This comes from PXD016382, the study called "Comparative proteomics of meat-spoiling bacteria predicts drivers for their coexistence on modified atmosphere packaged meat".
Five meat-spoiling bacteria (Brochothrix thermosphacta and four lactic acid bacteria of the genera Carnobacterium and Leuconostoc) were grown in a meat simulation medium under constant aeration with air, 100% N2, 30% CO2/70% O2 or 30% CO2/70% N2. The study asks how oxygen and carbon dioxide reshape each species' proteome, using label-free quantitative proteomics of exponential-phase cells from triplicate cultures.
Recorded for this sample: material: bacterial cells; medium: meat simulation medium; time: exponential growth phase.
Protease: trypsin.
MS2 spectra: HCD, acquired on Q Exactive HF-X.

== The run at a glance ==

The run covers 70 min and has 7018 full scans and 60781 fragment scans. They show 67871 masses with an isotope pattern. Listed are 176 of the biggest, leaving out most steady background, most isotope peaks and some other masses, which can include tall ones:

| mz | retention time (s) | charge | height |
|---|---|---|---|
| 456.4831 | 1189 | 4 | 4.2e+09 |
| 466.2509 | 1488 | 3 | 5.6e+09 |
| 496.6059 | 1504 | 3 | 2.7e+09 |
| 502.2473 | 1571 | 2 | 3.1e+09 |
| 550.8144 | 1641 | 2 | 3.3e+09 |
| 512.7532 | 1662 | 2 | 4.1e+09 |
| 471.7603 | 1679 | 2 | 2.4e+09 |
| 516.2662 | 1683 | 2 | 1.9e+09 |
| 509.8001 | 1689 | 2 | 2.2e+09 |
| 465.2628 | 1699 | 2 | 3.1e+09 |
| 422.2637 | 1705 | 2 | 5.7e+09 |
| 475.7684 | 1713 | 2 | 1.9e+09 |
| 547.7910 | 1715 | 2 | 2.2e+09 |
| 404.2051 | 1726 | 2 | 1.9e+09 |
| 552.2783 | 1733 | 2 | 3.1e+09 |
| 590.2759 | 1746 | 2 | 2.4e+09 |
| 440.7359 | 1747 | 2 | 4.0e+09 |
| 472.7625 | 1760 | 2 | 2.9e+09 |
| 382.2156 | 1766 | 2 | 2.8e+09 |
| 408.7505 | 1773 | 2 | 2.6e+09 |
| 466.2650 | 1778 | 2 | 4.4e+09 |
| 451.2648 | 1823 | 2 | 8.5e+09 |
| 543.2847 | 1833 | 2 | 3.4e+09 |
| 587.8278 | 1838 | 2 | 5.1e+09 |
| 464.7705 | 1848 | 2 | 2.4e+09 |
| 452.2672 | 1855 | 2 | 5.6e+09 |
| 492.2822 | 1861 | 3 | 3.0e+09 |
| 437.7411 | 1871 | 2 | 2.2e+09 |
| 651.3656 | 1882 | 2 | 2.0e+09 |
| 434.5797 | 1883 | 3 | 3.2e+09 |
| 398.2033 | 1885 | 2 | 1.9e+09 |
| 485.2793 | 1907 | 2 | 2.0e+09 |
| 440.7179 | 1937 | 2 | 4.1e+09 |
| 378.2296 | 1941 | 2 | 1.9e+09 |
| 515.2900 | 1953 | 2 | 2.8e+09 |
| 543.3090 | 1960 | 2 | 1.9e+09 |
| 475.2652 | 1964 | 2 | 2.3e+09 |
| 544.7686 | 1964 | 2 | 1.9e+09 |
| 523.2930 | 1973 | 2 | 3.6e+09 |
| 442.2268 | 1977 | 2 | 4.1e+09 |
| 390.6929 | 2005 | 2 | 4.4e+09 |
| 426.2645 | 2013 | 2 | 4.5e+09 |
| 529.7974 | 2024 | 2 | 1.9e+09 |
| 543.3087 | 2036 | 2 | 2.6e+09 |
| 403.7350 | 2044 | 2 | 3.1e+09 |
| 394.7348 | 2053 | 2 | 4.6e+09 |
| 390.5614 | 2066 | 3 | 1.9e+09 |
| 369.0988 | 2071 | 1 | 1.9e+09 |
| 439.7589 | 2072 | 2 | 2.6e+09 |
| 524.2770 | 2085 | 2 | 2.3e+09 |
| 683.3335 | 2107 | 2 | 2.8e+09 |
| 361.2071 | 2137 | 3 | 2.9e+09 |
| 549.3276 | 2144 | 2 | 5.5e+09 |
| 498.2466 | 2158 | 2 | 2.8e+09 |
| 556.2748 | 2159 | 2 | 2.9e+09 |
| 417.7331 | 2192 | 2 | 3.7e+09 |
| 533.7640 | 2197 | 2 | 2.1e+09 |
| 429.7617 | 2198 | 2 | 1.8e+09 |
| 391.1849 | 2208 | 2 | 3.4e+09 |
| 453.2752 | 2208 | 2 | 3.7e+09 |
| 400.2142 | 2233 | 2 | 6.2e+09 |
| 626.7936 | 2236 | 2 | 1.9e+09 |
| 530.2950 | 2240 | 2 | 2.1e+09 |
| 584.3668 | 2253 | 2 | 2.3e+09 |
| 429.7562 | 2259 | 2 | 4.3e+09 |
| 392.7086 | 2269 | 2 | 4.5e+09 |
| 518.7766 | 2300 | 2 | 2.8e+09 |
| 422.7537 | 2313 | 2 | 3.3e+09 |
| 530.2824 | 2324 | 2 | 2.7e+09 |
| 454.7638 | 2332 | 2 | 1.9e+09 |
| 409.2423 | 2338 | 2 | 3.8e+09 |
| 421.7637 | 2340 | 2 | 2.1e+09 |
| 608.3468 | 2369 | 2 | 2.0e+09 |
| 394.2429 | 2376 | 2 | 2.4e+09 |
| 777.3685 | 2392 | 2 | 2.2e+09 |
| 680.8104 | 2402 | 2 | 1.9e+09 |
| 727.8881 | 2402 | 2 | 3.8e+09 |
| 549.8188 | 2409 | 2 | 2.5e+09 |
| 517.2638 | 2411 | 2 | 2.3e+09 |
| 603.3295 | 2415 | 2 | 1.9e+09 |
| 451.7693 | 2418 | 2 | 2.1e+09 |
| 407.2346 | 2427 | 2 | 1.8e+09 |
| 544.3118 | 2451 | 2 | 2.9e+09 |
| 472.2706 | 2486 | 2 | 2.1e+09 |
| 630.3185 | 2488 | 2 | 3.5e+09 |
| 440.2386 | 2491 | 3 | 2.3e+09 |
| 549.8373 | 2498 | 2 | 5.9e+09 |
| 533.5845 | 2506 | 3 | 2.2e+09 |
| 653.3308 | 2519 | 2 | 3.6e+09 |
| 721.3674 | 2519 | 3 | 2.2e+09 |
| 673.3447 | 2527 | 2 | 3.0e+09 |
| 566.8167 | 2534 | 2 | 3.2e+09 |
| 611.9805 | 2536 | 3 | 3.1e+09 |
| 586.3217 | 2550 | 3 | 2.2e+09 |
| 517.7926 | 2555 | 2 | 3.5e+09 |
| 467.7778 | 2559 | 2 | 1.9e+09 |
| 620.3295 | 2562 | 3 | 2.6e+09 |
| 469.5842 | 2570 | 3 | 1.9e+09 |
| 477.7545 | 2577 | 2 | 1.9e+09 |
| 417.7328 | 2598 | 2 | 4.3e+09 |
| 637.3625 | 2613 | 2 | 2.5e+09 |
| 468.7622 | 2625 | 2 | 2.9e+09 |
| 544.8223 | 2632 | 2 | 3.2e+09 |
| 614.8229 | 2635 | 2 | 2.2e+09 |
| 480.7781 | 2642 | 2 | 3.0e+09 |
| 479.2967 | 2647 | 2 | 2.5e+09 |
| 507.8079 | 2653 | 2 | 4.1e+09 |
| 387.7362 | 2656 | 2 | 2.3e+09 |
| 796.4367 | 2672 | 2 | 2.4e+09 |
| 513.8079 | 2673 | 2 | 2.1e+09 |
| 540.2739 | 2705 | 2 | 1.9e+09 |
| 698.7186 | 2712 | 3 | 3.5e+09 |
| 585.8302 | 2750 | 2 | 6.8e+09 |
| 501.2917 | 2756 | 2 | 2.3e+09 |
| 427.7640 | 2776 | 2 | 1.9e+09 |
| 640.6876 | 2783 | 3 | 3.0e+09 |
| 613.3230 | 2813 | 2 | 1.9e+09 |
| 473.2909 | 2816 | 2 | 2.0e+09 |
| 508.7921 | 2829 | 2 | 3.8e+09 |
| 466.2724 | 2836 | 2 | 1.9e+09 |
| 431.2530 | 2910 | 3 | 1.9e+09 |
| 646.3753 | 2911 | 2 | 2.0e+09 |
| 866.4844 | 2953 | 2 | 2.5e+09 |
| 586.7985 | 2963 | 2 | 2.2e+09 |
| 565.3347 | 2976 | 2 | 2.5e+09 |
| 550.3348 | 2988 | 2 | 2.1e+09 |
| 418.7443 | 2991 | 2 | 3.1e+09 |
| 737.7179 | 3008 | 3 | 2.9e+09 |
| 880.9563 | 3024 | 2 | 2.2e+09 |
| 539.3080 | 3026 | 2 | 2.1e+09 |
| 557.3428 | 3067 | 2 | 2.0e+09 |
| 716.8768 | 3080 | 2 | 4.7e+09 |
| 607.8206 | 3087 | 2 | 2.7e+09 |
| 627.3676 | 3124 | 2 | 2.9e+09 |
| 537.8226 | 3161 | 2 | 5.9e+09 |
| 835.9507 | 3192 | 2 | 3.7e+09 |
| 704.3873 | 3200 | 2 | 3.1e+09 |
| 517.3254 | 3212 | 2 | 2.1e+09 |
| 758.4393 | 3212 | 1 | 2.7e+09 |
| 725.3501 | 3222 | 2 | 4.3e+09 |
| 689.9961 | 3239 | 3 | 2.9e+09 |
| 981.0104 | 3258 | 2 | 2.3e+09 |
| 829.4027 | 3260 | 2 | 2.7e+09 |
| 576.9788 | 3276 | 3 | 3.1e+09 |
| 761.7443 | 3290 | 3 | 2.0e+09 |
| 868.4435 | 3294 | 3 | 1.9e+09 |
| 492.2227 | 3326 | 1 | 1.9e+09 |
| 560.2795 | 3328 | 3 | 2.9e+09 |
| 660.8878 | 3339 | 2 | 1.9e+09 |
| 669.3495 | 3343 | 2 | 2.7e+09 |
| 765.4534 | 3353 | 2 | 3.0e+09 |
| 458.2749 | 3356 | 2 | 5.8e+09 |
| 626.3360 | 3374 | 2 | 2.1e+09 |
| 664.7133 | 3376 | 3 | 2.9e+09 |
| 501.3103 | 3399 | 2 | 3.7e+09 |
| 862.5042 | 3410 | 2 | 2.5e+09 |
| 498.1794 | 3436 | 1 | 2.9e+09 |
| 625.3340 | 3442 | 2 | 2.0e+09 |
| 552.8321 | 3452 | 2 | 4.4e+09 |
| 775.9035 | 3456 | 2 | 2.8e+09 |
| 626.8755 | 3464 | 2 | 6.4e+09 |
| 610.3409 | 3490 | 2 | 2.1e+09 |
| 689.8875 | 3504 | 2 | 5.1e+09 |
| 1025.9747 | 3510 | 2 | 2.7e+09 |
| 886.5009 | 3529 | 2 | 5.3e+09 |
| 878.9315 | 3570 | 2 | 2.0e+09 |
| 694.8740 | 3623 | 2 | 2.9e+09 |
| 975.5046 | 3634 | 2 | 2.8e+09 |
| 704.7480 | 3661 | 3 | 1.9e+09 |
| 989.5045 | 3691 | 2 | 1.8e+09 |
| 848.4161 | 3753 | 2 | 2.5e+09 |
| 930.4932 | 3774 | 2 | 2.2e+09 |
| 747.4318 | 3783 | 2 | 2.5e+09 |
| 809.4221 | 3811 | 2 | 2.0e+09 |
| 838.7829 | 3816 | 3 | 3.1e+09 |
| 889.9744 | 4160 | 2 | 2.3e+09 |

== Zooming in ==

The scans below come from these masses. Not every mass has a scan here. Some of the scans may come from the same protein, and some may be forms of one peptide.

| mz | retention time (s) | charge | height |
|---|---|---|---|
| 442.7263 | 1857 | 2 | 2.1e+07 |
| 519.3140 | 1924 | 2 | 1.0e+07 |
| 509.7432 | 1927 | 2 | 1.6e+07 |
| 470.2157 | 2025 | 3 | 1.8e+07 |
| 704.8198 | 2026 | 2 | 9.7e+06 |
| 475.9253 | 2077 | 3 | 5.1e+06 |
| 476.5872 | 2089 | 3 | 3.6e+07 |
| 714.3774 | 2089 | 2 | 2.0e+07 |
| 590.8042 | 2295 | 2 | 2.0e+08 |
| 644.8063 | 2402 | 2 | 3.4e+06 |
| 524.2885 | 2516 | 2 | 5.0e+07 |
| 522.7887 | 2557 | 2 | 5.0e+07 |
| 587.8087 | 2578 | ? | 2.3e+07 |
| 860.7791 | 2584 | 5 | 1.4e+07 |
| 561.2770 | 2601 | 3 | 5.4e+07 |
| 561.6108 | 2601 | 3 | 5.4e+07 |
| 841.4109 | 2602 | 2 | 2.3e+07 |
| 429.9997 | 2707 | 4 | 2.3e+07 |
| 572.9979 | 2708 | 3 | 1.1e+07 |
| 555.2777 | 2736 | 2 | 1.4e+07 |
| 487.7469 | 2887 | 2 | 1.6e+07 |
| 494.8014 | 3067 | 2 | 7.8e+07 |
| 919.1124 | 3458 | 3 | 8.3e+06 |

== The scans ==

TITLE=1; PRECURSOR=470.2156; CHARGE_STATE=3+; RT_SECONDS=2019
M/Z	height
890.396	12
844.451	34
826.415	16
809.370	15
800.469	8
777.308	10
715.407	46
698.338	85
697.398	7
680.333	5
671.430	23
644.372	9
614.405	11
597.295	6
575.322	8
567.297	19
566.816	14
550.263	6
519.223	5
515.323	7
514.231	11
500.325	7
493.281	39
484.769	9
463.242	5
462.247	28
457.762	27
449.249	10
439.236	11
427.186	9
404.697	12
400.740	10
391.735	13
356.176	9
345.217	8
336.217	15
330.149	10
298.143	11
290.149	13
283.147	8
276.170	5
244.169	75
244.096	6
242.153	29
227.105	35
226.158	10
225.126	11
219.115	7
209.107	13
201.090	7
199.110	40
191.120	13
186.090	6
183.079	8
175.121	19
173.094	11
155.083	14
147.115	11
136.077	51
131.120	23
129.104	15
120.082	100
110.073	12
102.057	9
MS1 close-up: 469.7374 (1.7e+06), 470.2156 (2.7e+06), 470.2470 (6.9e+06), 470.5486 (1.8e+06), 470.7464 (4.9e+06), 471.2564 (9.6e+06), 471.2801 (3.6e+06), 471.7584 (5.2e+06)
Assignments:
y1 +R 175.12
y2 +D 290.15
y4 +ND 519.22
y6 +EE 777.31
y7 +I 890.40
y8^2 +H 514.23
a2 283.15
FAH internal 356.18
E immonium 102.06
H immonium 110.07
F immonium 120.08
Y immonium 136.08
Candidate: YFAHIEENDDR
ID confidence: firm

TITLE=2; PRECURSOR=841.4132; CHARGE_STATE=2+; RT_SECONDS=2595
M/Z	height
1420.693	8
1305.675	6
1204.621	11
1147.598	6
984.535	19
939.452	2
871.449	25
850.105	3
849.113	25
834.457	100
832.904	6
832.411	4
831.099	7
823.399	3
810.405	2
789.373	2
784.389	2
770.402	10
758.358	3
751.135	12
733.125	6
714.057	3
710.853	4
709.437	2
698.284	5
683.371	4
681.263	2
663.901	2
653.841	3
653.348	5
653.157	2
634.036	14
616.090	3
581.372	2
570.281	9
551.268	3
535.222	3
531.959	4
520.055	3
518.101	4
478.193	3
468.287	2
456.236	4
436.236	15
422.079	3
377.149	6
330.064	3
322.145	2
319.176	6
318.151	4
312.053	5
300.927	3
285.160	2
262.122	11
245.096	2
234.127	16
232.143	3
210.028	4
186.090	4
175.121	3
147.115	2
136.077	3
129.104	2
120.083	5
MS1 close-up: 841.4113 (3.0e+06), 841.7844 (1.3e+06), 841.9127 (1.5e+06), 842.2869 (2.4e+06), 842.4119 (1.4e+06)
Assignments:
y1 +R 175.12
y2 +G 232.14
y3 +S 319.18
y4 +H 456.24
y5 +N 570.28
y6 +I 683.37
y7 +S 770.40
y8 +T 871.45
y9 +I 984.54
y10 +Y 1147.60
y11 +G 1204.62
y12 +T 1305.68
y13 +D 1420.69
y13^2 710.85
y14^2 +F 784.39
b2 +NF 262.12
b3 +D 377.15
b5 +TG 535.22
b6 +Y 698.28
b2-17 245.10
b6-17 681.26
a2 234.13
precursor-18^2 832.41
precursor-17^2 832.90
TGY internal 322.15
F immonium 120.08
Y immonium 136.08
Candidate: NFDTGYITSINHSGR
ID confidence: firm

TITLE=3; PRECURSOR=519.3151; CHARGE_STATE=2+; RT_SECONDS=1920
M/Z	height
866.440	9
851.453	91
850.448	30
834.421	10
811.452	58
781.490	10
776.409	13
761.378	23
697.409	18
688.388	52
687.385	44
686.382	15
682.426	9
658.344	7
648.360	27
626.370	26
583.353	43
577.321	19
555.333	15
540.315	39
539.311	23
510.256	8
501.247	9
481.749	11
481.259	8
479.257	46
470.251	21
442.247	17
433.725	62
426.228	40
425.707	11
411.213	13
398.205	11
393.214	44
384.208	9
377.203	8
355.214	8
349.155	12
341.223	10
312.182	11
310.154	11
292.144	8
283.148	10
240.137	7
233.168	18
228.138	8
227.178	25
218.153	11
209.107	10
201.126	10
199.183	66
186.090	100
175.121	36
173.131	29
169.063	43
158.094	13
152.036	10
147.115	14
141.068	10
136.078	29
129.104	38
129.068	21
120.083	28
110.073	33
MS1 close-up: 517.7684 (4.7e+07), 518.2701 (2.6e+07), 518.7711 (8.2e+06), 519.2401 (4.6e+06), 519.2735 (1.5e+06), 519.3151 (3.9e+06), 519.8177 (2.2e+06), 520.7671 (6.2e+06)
Assignments:
y1 +K 147.12
y2 +A 218.15
y3 +H 355.21
y4 +S 442.25
y5 +I 555.33
y6 +A 626.37
y7 +A 697.41
y8 +N 811.45
b2 +LL 227.18
b3 +N 341.22
y1-18 129.10
y2-17 201.13
a2 199.18
H immonium 110.07
Candidate: LLNAAISHAK
ID confidence: firm

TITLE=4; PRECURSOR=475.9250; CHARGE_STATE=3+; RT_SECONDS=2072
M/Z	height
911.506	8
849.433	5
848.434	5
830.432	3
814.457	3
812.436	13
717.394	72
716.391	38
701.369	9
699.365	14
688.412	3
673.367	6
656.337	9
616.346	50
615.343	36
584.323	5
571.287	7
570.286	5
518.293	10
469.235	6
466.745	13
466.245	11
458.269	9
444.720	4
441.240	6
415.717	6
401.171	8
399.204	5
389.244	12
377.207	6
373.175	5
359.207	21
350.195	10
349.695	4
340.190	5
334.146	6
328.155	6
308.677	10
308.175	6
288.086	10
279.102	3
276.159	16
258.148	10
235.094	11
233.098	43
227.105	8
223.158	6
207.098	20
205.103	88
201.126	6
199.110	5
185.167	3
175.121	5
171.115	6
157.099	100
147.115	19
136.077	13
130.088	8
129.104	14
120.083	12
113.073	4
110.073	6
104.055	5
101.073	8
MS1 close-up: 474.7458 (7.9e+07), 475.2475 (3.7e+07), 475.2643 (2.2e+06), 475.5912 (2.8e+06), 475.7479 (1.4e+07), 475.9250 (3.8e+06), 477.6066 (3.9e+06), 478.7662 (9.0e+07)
Assignments:
y1 +K 147.12
y3 +HD 399.20
y5 +GK 584.32
y7 +ID 812.44
y8 +V 911.51
y12^2 656.34
b2 +LG 171.12
b4 +DD 401.17
y1-18 129.10
y1-17 130.09
a3 258.15
a4 373.18
H immonium 110.07
Candidate: LGDDIVIDGKHDK at M+1
ID confidence: good

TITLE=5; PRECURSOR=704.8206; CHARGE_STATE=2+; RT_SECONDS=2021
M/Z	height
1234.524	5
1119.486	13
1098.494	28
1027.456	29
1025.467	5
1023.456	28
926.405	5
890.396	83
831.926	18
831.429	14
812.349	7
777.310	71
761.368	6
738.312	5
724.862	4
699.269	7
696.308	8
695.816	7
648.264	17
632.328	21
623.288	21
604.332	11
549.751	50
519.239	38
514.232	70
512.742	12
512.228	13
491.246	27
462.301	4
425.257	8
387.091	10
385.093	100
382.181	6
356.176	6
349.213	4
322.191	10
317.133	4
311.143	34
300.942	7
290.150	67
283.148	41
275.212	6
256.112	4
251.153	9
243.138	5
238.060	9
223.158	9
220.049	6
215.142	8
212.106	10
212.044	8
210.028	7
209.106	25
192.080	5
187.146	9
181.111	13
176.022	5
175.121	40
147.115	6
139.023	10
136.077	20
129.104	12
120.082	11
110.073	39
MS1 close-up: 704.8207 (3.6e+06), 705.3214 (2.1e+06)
The same neutral mass as scan 1, in a different charge state and at about the same time. Recurring here: scan 1's y1, y2, y6, y7 and y8^2.
Assignments:
y1 +R 175.12
y2 +D 290.15
y5 +END 648.26
y6 +E 777.31
y7 +I 890.40
y8 +H 1027.46
y8^2 514.23
y9 +A 1098.49
y9^2 549.75
y10^2 +F 623.29
b2 +YF 311.14
b3 +A 382.18
b4 +H 519.24
b5 +I 632.33
b6 +E 761.37
b9 +END 1119.49
b10 +D 1234.52
a2 283.15
a4 491.25
a5 604.33
precursor-18^2 695.82
precursor-17^2 696.31
AH-28 internal 181.11
AH internal 209.11
IE-28 internal 215.14
HI-28 internal 223.16
IE internal 243.14
HI internal 251.15
AHI internal 322.19
FAH internal 356.18
H immonium 110.07
F immonium 120.08
Y immonium 136.08
Candidate: YFAHIEENDDR
ID confidence: firm

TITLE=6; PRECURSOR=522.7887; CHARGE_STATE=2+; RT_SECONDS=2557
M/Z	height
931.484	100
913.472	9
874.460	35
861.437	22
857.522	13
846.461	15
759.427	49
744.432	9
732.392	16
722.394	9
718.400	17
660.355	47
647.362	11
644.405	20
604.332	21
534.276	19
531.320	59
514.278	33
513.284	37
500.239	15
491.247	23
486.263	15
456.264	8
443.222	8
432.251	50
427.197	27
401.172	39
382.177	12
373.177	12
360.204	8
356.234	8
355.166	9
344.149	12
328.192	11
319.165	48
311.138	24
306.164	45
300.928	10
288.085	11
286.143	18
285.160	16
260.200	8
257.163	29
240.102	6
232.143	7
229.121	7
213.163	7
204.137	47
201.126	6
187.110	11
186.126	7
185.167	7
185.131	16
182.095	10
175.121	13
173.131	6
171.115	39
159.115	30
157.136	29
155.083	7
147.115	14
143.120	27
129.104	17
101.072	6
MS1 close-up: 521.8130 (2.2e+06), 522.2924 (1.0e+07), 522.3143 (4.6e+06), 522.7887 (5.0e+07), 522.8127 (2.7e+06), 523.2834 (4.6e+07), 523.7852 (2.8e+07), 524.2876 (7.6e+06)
Assignments:
y1 +K 147.12
y2 +G 204.14
y3 +D 319.17
y4 +I 432.25
y5 +V 531.32
y6 +I 644.41
y7 +D 759.43
y8 +D 874.46
y9 +G 931.48
b2 +LG 171.12
b3 +D 286.14
b4 +D 401.17
y1-18 129.10
y2-18 186.13
y2-17 187.11
y9-18 913.47
a2 143.12
a4 373.18
precursor-17^2 514.28
IV-28 internal 185.17
DI-28 internal 201.13
IV internal 213.16
DI internal 229.12
GDD internal 288.09
DIV internal 328.19
DDI internal 344.15
DDIV internal 443.22
Candidate: LGDDIVIDGK
ID confidence: firm
Further peaks fit a co-eluting peptide: QAQAILDMR (2+), giving y1 175.12, y2 306.16, y4 534.28, y5 647.36, y6 718.40, y7 846.46

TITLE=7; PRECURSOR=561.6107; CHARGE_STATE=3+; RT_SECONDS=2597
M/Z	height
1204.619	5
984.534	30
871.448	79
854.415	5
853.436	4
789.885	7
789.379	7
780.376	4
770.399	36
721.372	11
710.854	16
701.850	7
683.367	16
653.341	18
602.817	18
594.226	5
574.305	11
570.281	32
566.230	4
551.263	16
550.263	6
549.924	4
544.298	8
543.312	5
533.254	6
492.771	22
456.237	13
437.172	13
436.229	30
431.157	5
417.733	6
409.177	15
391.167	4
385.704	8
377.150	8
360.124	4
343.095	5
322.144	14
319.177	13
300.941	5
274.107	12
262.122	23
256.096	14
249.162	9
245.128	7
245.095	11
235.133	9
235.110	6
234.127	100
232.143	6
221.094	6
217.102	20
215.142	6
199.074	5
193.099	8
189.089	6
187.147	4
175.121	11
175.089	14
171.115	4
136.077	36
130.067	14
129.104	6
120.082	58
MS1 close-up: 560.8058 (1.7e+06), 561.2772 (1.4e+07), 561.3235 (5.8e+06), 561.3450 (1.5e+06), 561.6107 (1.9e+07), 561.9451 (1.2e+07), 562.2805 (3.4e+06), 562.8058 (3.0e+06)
Assignments:
y1 +R 175.12
y2 +G 232.14
y3 +S 319.18
y4 +H 456.24
y5 +N 570.28
y6 +I 683.37
y7 +S 770.40
y7^2 385.70
y8 +T 871.45
y8^2 436.23
y9 +I 984.53
y9^2 492.77
y10^2 +Y 574.31
y11 +G 1204.62
y11^2 602.82
y12^2 +T 653.34
y13^2 +D 710.85
b2 +NF 262.12
b3 +D 377.15
y8-18 853.44
y8-17 854.42
y13-18^2 701.85
b2-17 245.10
b3-17 360.12
a2 234.13
IT-28 internal 187.15
TS internal 189.09
GY-28 internal 193.10
IT internal 215.14
GY internal 221.09
DTG-18 internal 256.10
DTG internal 274.11
TGY internal 322.14
DTGY internal 437.17
F immonium 120.08
Y immonium 136.08
Candidate: NFDTGYITSINHSGR at M+1
ID confidence: firm

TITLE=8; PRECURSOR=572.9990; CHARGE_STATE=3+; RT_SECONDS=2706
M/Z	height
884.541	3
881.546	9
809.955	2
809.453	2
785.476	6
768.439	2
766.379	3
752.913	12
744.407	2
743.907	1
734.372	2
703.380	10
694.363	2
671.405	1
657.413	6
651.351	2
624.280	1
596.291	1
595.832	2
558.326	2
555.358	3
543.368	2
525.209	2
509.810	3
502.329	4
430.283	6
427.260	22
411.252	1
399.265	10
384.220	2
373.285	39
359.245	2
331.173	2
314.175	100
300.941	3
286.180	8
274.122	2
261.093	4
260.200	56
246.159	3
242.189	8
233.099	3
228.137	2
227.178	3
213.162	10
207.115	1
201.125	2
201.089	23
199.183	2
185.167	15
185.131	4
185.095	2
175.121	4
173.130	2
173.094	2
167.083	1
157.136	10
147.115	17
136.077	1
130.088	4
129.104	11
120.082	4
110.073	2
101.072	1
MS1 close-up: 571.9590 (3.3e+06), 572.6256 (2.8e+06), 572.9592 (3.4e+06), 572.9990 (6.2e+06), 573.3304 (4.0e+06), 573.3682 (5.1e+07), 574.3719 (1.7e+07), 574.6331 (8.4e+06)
Assignments:
y1 +R 175.12
y3 +HV 411.25
y4 +F 558.33
y5 +L 671.41
y7 +PL 881.55
y8^2 +H 509.81
y10^2 +GD 595.83
y12^2 +SQ 703.38
y13^2 +V 752.91
y14^2 +L 809.45
b2 +VL 213.16
b4 +VS 399.27
y11-17^2 651.35
y13-18^2 743.91
y13-17^2 744.41
a2 185.17
Q immonium 101.07
H immonium 110.07
F immonium 120.08
y14^2 13C 809.96
Candidate: VLVSQGDHPLLFHVR
ID confidence: firm
Further peaks fit a co-eluting peptide: EMVQNIAALR (2+), giving b2 261.09, y3 359.25, y4 430.28, y5 543.37, y6 657.41, y7 785.48, y8 884.54

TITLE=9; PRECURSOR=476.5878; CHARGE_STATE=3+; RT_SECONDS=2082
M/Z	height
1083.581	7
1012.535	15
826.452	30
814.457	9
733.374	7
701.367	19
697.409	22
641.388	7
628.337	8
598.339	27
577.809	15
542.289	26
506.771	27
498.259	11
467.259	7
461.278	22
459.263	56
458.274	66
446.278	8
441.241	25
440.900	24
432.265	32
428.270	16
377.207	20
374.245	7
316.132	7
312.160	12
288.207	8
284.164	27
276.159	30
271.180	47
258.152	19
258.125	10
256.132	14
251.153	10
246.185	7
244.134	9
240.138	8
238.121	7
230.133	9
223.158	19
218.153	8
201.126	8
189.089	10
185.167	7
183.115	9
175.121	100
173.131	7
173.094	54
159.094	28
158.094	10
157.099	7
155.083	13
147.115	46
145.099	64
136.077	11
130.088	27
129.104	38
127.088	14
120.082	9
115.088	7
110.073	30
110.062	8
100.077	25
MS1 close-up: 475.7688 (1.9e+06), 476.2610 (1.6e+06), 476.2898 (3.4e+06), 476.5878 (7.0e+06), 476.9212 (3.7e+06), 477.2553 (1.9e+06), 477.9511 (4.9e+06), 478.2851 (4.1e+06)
Assignments:
y1 +K 147.12
y2 +V 246.19
y4 +GA 374.25
y5 +S 461.28
y6 +H 598.34
y7 +V 697.41
y8 +E 826.45
y9 +W 1012.54
y9^2 506.77
y10 +A 1083.58
y10^2 542.29
y11^2 +A 577.81
y12^2 +T 628.34
b2 +AT 173.09
y1-18 129.10
y1-17 130.09
y9-17^2 498.26
b2-18 155.08
b3-18 256.13
a2 145.10
TAA internal 244.13
H immonium 110.07
W immonium 159.09
Candidate: ATTAAWEVHSGAVK
ID confidence: firm

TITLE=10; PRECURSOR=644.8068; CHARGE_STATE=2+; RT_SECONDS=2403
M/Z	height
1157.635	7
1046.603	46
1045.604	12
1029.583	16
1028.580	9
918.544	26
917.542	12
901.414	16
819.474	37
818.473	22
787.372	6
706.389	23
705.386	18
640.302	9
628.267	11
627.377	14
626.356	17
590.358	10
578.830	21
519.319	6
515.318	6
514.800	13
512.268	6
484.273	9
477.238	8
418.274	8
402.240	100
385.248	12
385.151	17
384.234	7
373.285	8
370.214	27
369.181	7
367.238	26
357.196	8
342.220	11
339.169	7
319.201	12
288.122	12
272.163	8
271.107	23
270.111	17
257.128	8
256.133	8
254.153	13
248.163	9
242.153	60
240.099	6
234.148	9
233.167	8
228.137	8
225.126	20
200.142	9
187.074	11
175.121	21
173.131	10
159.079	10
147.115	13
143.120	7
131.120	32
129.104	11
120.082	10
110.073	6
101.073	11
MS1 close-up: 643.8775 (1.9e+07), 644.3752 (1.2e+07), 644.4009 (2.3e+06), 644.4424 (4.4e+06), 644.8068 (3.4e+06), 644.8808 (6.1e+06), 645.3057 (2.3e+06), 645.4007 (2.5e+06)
Assignments:
y1 +K 147.12
y4 +TND 477.24
y5 +Y 640.30
y6 +F 787.37
y7 +N 901.41
b2 +DA 187.07
b3 +T 288.12
y1-18 129.10
b3-18 270.11
b4-18 369.18
a2 159.08
F immonium 120.08
Candidate: DATVNFYTNDK at M+1
ID confidence: good

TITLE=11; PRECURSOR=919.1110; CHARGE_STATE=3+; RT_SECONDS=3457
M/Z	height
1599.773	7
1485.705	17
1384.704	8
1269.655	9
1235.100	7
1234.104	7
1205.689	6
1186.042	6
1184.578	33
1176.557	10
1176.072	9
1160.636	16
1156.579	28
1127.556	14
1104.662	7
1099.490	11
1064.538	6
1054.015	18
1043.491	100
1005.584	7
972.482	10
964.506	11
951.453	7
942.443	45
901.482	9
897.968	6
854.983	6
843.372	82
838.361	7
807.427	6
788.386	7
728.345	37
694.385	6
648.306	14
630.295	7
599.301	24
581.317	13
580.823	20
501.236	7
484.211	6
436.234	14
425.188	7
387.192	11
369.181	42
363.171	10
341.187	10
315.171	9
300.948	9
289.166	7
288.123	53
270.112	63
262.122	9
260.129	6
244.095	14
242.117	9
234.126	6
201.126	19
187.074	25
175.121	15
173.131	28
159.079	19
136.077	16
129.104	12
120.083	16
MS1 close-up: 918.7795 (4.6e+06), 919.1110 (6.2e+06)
Assignments:
y1 +R 175.12
y2 +N 289.17
y3 +F 436.23
y4 +Y 599.30
y5 +E 728.35
y6 +D 843.37
y7 +V 942.44
y8 +T 1043.49
y9 +I 1156.58
y10 +L 1269.66
y13^2 +KTD 807.43
y16^2 +TND 972.48
y17^2 +Y 1054.02
y18^2 +F 1127.56
y19^2 +N 1184.58
y20^2 +V 1234.10
b2 +DA 187.07
b3 +T 288.12
b4 +V 387.19
b5 +N 501.24
b6 +F 648.31
b3-18 270.11
b4-18 369.18
b5-17 484.21
b6-18 630.30
a2 159.08
a3 260.13
TV-28 internal 173.13
TV internal 201.13
NF-28 internal 234.13
NF internal 262.12
TVN internal 315.17
NFY internal 425.19
F immonium 120.08
Y immonium 136.08
Candidate: DATVNFYTNDKTDLITVDEYFNR at M+1
ID confidence: firm

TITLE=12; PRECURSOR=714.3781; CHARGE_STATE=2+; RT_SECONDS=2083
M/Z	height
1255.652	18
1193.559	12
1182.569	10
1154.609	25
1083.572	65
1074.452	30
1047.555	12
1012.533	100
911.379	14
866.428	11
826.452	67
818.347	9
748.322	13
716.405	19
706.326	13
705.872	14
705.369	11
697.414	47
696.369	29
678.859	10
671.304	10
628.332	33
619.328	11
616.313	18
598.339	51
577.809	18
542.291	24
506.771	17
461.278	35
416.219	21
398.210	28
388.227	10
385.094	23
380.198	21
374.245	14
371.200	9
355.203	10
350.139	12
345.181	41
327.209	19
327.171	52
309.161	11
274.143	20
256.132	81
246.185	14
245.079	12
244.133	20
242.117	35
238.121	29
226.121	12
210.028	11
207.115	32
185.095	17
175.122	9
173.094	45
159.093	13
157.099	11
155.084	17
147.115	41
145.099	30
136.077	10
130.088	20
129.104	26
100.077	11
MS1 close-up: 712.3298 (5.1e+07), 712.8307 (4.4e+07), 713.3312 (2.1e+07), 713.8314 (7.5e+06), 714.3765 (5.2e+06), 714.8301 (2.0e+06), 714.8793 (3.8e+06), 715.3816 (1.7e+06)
Same neutral mass as scan 9, in a different charge state and at about the same time. Shared peaks include that scan's y7, y8, y9, y9^2, y10, y10^2, y11^2 and y12^2.
Assignments:
y1 +K 147.12
y2 +V 246.19
y4 +GA 374.25
y5 +S 461.28
y6 +H 598.34
y7 +V 697.41
y8 +E 826.45
y9 +W 1012.53
y9^2 506.77
y10 +A 1083.57
y10^2 542.29
y11 +A 1154.61
y11^2 577.81
y12 +T 1255.65
y12^2 628.33
y13^2 +T 678.86
b2 +AT 173.09
b3 +T 274.14
b4 +A 345.18
b5 +A 416.22
b12 1182.57
y1-18 129.10
y1-17 130.09
y12-18^2 619.33
b2-18 155.08
b3-18 256.13
b4-18 327.17
b5-18 398.21
a2 145.10
a5 388.23
precursor-18^2 705.37
TAA-18 internal 226.12
TAA internal 244.13
W immonium 159.09
precursor-18^2 13C 705.87
Candidate: ATTAAWEVHSGAVK
ID confidence: firm

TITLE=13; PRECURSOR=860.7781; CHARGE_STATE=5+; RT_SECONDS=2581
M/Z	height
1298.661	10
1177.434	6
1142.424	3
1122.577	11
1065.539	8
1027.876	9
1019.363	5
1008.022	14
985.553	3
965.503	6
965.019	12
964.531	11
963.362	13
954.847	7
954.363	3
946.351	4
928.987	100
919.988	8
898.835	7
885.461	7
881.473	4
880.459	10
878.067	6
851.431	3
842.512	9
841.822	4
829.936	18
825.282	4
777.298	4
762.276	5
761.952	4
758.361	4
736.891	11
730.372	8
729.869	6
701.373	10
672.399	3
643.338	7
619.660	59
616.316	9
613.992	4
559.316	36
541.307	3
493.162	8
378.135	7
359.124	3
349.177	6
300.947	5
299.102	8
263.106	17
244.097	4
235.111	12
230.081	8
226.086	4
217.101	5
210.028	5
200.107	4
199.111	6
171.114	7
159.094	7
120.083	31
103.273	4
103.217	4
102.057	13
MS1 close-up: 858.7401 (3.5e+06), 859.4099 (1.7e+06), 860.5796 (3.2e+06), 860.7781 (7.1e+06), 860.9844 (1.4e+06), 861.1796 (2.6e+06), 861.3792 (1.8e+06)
Assignments:
y3 +SDK 349.18
y5 +PI 559.32
y6 +I 672.40
y9 +NAQ 985.55
y13^2 701.37
y14^2 +A 736.89
y15^2 +W 829.94
y16^2 +T 880.46
y17^2 +P 928.99
y17^3 619.66
y18^3 +A 643.34
y19^2 +S 1008.02
y20^2 +D 1065.54
b2 +FD 263.11
b3 +D 378.14
b4 +D 493.16
b7 +SNM 825.28
b13^2 777.30
b14^2 +E 841.82
b15^2 +N 898.84
b16^2 +E 963.36
b17^2 +E 1027.88
b19^2 +ND 1142.42
y5-18 541.31
y17-18^2 919.99
b16-18^2 954.36
b16-17^2 954.85
b17-17^2 1019.36
a2 235.11
PT-28 internal 171.11
PT internal 199.11
AQ internal 200.11
EN-18 internal 226.09
ND internal 230.08
EN internal 244.10
DEN internal 359.12
E immonium 102.06
F immonium 120.08
W immonium 159.09
Candidate: FDDDSNMNQSHFDENEENDSAPTWAAAHHNAQIPISDK at M+2
ID confidence: good

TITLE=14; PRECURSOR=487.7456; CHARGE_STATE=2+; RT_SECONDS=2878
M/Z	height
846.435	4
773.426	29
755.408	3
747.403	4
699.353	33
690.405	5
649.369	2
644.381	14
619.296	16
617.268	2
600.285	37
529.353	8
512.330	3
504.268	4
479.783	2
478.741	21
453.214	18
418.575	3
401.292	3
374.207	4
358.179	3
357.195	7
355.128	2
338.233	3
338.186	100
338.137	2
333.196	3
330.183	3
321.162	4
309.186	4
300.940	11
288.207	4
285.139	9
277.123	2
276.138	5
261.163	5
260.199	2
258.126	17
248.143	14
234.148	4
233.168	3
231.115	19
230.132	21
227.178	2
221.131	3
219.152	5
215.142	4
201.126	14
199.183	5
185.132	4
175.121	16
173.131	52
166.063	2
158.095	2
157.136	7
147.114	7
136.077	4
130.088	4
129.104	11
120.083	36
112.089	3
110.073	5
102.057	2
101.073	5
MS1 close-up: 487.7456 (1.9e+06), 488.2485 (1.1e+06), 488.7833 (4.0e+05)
Assignments:
y1 +R 175.12
y2 +Y 338.19
y3 +D 453.21
y4 +F 600.29
y5 +V 699.35
b2 +QF 276.14
y1-17 158.10
y2-17 321.16
b2-18 258.13
b3-18 357.20
b3-17 358.18
b4-18 504.27
b5-18 619.30
a1 101.07
a2 248.14
precursor-18^2 478.74
R-17 immonium 112.09
F immonium 120.08
Y immonium 136.08
Candidate: QFVFDYR
ID confidence: firm

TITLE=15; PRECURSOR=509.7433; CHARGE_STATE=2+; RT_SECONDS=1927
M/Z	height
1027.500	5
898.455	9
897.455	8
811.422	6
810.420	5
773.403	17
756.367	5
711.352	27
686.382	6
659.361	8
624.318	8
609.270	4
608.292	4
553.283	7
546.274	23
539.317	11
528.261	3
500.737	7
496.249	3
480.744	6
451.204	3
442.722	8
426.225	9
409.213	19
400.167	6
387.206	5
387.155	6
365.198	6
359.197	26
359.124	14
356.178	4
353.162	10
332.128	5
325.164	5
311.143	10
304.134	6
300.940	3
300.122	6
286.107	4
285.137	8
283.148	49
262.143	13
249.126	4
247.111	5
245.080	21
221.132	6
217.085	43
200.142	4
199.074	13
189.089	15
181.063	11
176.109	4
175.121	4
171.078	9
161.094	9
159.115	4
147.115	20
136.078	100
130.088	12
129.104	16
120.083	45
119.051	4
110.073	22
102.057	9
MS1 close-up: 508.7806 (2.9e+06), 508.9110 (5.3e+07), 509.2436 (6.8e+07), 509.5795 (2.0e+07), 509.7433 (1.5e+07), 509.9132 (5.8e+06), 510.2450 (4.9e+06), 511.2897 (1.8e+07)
Assignments:
y1 +K 147.12
y2 +D 262.14
y3 +F 409.21
y4 +H 546.27
y5 +I 659.36
y6 +N 773.40
y6^2 387.21
b2 +DE 245.08
b3 +N 359.12
b5 +IH 609.27
y1-18 129.10
y1-17 130.09
y4-18 528.26
y7-18^2 442.72
a2 217.09
NIH internal 365.20
HFD internal 400.17
E immonium 102.06
H immonium 110.07
F immonium 120.08
Candidate: DENIHFDK at M+1
ID confidence: firm

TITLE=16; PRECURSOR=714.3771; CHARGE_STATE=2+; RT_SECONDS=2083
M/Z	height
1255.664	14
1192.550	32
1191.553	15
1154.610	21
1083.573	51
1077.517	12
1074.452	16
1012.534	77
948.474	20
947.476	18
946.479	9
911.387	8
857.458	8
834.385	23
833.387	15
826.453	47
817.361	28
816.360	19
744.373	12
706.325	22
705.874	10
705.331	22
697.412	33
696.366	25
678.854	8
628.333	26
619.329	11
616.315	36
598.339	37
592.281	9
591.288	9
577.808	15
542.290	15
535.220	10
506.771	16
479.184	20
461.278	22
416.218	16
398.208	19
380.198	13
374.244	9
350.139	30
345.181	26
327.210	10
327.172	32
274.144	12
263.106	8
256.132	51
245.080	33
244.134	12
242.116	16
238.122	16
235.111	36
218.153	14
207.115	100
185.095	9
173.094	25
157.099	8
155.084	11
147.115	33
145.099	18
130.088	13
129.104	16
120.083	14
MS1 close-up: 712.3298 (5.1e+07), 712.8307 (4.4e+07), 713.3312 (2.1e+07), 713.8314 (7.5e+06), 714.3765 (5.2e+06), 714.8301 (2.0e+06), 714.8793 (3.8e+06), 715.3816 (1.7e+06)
Same neutral mass as scan 9, in a different charge state and at about the same time. Recurring here: that scan's y7, y8, y9, y9^2, y10, y10^2, y11^2 and y12^2.
Assignments:
y1 +K 147.12
y4 +GAV 374.24
y5 +S 461.28
y6 +H 598.34
y7 +V 697.41
y8 +E 826.45
y9 +W 1012.53
y9^2 506.77
y10 +A 1083.57
y10^2 542.29
y11 +A 1154.61
y11^2 577.81
y12 +T 1255.66
y12^2 628.33
y13^2 +T 678.85
b2 +AT 173.09
b3 +T 274.14
b4 +A 345.18
b5 +A 416.22
y1-18 129.10
y1-17 130.09
y12-18^2 619.33
b2-18 155.08
b3-18 256.13
b4-18 327.17
b5-18 398.21
a2 145.10
TAA internal 244.13
Candidate: ATTAAWEVHSGAVK
ID confidence: firm

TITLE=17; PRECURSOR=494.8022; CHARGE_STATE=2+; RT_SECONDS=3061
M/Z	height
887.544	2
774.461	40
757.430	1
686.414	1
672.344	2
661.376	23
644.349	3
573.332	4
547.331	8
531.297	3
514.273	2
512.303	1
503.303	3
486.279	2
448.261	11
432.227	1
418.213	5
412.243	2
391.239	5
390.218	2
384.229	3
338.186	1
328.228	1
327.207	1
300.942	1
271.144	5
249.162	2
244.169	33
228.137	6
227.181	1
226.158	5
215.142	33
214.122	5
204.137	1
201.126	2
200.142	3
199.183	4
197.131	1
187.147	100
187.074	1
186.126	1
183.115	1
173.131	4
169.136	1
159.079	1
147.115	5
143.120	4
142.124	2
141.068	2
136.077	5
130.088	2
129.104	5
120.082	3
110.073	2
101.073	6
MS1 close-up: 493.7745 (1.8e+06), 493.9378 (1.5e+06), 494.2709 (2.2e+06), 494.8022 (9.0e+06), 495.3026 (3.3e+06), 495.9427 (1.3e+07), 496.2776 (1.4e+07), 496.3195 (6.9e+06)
Assignments:
y1 +K 147.12
y2 +P 244.17
y3 +F 391.24
y4 +G 448.26
y5 +V 547.33
y6 +N 661.38
y7 +I 774.46
y8 +L 887.54
b2 +TL 215.14
b3 +I 328.23
y1-18 129.10
y1-17 130.09
y2-18 226.16
y6-17 644.35
y7-17 757.43
b2-18 197.13
a2 187.15
NV-28 internal 186.13
LI-28 internal 199.18
IN-28 internal 200.14
NV internal 214.12
LI internal 227.18
IN internal 228.14
NVG internal 271.14
INV internal 327.21
INVG internal 384.23
NVGF internal 418.21
F immonium 120.08
Candidate: TLINVGFPK
ID confidence: firm

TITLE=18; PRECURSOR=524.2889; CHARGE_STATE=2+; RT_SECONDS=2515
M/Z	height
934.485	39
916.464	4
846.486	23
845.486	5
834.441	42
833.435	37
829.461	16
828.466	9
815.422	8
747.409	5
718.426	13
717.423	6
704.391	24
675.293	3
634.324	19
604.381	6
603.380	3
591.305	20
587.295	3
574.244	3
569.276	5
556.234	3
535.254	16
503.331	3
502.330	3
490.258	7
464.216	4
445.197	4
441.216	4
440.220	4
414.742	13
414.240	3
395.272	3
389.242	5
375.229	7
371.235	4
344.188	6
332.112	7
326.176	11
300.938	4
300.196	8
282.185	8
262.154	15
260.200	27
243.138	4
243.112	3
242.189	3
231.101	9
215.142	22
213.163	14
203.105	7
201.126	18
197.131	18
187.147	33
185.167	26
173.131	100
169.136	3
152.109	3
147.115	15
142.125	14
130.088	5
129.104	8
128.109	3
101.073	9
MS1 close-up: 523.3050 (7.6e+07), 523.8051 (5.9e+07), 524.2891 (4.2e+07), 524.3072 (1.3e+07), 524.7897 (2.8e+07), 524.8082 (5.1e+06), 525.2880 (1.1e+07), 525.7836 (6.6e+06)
Assignments:
y1 +K 147.12
y2 +L 260.20
y3 +D 375.23
y4 +D 490.26
y5 +T 591.31
y6 +L 704.39
y7 +E 833.44
y8 +T 934.49
b2 +IT 215.14
b3 +E 344.19
y1-18 129.10
y1-17 130.09
y2-18 242.19
y7-18 815.42
b2-18 197.13
b3-18 326.18
a2 187.15
TDD internal 332.11
LTDD internal 445.20
Candidate: ITELTDDLK
ID confidence: firm
Further peaks fit a co-eluting peptide: VLSLVASDSR (2+), giving b2 213.16, y2 262.15, b3 300.20, y4 464.22, y5 535.25, y6 634.32, y7 747.41, y8 834.44

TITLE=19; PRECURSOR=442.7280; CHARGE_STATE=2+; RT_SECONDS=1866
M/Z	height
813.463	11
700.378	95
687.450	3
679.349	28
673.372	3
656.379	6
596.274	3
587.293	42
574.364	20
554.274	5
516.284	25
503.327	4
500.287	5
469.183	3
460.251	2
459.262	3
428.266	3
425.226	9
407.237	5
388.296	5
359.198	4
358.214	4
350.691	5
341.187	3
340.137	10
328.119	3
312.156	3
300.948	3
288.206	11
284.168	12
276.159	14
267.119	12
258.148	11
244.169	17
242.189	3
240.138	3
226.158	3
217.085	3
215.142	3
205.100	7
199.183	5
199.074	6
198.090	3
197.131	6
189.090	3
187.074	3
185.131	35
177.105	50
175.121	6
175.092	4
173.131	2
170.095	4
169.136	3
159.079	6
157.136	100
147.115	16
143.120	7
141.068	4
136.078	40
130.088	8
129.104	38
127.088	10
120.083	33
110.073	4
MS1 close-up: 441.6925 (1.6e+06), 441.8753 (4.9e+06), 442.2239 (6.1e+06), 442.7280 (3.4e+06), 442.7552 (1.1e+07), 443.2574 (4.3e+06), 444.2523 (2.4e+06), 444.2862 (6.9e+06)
Assignments:
y1 +K 147.12
y2 +P 244.17
y3 +N 358.21
y4 +T 459.26
y5 +G 516.28
y6 +Y 679.35
b2 +GF 205.10
y1-18 129.10
y1-17 130.09
y2-18 226.16
y3-17 341.19
a2 177.11
F immonium 120.08
Y immonium 136.08
Candidate: GFYGTNPK at M+1
ID confidence: firm

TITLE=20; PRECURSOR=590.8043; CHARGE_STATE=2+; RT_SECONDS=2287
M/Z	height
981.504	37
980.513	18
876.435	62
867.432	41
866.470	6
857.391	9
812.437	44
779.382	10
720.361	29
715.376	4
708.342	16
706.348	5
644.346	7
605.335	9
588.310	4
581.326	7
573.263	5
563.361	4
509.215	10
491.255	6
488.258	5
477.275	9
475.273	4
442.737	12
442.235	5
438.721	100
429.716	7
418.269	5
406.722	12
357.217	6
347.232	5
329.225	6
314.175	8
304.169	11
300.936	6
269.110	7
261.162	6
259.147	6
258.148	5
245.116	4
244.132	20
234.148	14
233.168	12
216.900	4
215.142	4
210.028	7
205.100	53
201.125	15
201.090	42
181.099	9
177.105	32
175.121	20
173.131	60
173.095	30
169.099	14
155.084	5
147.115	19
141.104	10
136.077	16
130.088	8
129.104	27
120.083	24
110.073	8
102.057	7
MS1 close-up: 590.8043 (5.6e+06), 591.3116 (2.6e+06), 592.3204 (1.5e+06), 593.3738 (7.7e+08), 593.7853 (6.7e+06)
Assignments:
y1 +K 147.12
y5 477.28
y6 +Q 605.34
y7 +D 720.36
y8 +F 867.43
y9 +I 980.51
b2 +AE 201.09
b3 +I 314.18
y1-18 129.10
y1-17 130.09
y6-17 588.31
a2 173.10
GSV internal 244.13
E immonium 102.06
F immonium 120.08
Candidate: AEIFDQSGSVK
ID confidence: firm
Further peaks fit a co-eluting peptide: GFVPASM(ox)VAER (2+), giving y1 175.12, b2 205.10, b3 304.17, y6 708.34, y7 779.38, b9 876.44

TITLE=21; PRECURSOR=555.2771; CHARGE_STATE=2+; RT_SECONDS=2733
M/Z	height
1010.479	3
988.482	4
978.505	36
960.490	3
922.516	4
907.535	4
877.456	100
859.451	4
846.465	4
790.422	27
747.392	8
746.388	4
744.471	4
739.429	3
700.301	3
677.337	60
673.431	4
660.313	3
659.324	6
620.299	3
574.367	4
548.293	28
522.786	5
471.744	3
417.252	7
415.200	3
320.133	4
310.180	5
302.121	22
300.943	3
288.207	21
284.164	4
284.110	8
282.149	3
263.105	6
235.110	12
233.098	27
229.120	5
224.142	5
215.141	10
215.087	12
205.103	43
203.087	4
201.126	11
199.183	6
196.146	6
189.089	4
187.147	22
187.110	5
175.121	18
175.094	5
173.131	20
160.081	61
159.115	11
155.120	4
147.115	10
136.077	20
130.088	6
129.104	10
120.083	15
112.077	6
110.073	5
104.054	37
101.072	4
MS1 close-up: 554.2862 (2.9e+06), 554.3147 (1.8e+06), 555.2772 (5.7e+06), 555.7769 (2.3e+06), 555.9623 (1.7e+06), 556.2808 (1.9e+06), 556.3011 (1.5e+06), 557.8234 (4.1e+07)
Assignments:
y1 +R 175.12
y2 +I 288.21
y3 +E 417.25
y4 +M 548.29
y5 +E 677.34
y6 +I 790.42
y7 +S 877.46
y8 +T 978.51
b2 +MT 233.10
b3 +S 320.13
y5-18 659.32
y5-17 660.31
y7-18 859.45
y8-18 960.49
b2-18 215.09
b3-18 302.12
a2 205.10
SI-28 internal 173.13
TS internal 189.09
SI internal 201.13
M immonium 104.05
Candidate: MTSIEMEIR
ID confidence: firm
Further peaks fit a co-eluting peptide: MAYAVIVTGGK (2+), giving y1 147.12, b2 203.09, y6 574.37, y7 673.43, y8 744.47, y9 907.54

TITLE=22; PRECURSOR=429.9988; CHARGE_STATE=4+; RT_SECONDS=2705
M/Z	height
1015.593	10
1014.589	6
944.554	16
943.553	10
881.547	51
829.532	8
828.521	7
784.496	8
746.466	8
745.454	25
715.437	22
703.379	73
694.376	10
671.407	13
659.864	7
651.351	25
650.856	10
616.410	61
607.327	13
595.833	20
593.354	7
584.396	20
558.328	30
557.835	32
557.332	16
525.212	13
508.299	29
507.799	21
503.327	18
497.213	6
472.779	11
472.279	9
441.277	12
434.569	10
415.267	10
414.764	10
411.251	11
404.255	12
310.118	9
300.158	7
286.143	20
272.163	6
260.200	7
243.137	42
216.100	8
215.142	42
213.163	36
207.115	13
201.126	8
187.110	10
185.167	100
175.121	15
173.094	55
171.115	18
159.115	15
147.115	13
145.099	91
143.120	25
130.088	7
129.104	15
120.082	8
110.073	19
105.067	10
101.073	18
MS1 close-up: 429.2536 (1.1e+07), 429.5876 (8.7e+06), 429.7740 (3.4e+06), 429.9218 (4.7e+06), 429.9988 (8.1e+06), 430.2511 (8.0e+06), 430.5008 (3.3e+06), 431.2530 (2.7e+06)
The same neutral mass as scan 8, in a different charge state and at about the same time. Shared peaks include that scan's b2, y1, y3, y5, y7, y10^2 and y12^2.
Assignments:
y1 +R 175.12
y3 +HV 411.25
y5 +LF 671.41
y6 +L 784.50
y7 +P 881.55
y7^2 441.28
y10^2 +GDH 595.83
y11^2 +Q 659.86
y12^2 +S 703.38
b2 +VL 213.16
y11-18^2 650.86
y11-17^2 651.35
y12-18^2 694.38
a2 185.17
GDH internal 310.12
Q immonium 101.07
H immonium 110.07
F immonium 120.08
Candidate: VLVSQGDHPLLFHVR
ID confidence: firm

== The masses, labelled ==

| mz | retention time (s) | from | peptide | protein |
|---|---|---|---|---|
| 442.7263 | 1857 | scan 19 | GFYGTNPK at M+1 | DUF4097 family beta strand repeat protein (A0AB35FYN7) |
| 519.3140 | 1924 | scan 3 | LLNAAISHAK | DUF4097 family beta strand repeat protein (A0AB35FYN7) |
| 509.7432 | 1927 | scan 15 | DENIHFDK at M+1 | DUF4097 family beta strand repeat protein (A0AB35FYN7) |
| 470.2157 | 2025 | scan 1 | YFAHIEENDDR | DUF4097 family beta strand repeat protein (A0AB35FYN7) |
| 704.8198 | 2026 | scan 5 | YFAHIEENDDR | DUF4097 family beta strand repeat protein (A0AB35FYN7) |
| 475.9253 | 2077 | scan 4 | LGDDIVIDGKHDK at M+1 | DUF4097 family beta strand repeat protein (A0AB35FYN7) |
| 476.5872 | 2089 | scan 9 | ATTAAWEVHSGAVK | DUF4097 family beta strand repeat protein (A0AB35FYN7) |
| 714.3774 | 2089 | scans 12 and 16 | ATTAAWEVHSGAVK | DUF4097 family beta strand repeat protein (A0AB35FYN7) |
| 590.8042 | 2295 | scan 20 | AEIFDQSGSVK | DUF4097 family beta strand repeat protein (A0AB35FYN7) |
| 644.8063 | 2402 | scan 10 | DATVNFYTNDK at M+1 | DUF4097 family beta strand repeat protein (A0AB35FYN7) |
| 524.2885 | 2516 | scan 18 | ITELTDDLK | DUF4097 family beta strand repeat protein (A0AB35FYN7) |
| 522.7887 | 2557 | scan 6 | LGDDIVIDGK | DUF4097 family beta strand repeat protein (A0AB35FYN7) |
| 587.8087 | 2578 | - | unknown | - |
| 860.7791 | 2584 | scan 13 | FDDDSNMNQSHFDENEENDSAPTWAAAHHNAQIPISDK at M+2 | DUF4097 family beta strand repeat protein (A0AB35FYN7) |
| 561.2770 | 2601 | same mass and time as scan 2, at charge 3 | NFDTGYITSINHSGR | DUF4097 family beta strand repeat protein (A0AB35FYN7) |
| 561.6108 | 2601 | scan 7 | NFDTGYITSINHSGR at M+1 | DUF4097 family beta strand repeat protein (A0AB35FYN7) |
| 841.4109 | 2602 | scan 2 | NFDTGYITSINHSGR | DUF4097 family beta strand repeat protein (A0AB35FYN7) |
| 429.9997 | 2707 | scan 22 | VLVSQGDHPLLFHVR | DUF4097 family beta strand repeat protein (A0AB35FYN7) |
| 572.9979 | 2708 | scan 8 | VLVSQGDHPLLFHVR | DUF4097 family beta strand repeat protein (A0AB35FYN7) |
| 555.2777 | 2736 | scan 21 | MTSIEMEIR | DUF4097 family beta strand repeat protein (A0AB35FYN7) |
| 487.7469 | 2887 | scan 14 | QFVFDYR | DUF4097 family beta strand repeat protein (A0AB35FYN7) |
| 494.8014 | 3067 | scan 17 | TLINVGFPK | DUF4097 family beta strand repeat protein (A0AB35FYN7) |
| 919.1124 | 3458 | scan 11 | DATVNFYTNDKTDLITVDEYFNR at M+1 | DUF4097 family beta strand repeat protein (A0AB35FYN7) |

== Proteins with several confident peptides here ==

- Scans 1, 2, 3, 4, 5, 6, 7, 8, 9, 10, 11, 12, 13, 14, 15, 16, 17, 18, 19, 20, 21 and 22: 17 peptides of DUF4097 family beta strand repeat protein (KII88_04085, A0AB35FYN7). These scans cover residues 1-9, 113-125, 148-215, 220-269, 296-309, 318-338, 368-376, 410-417 and 425-432 of its 447 residues.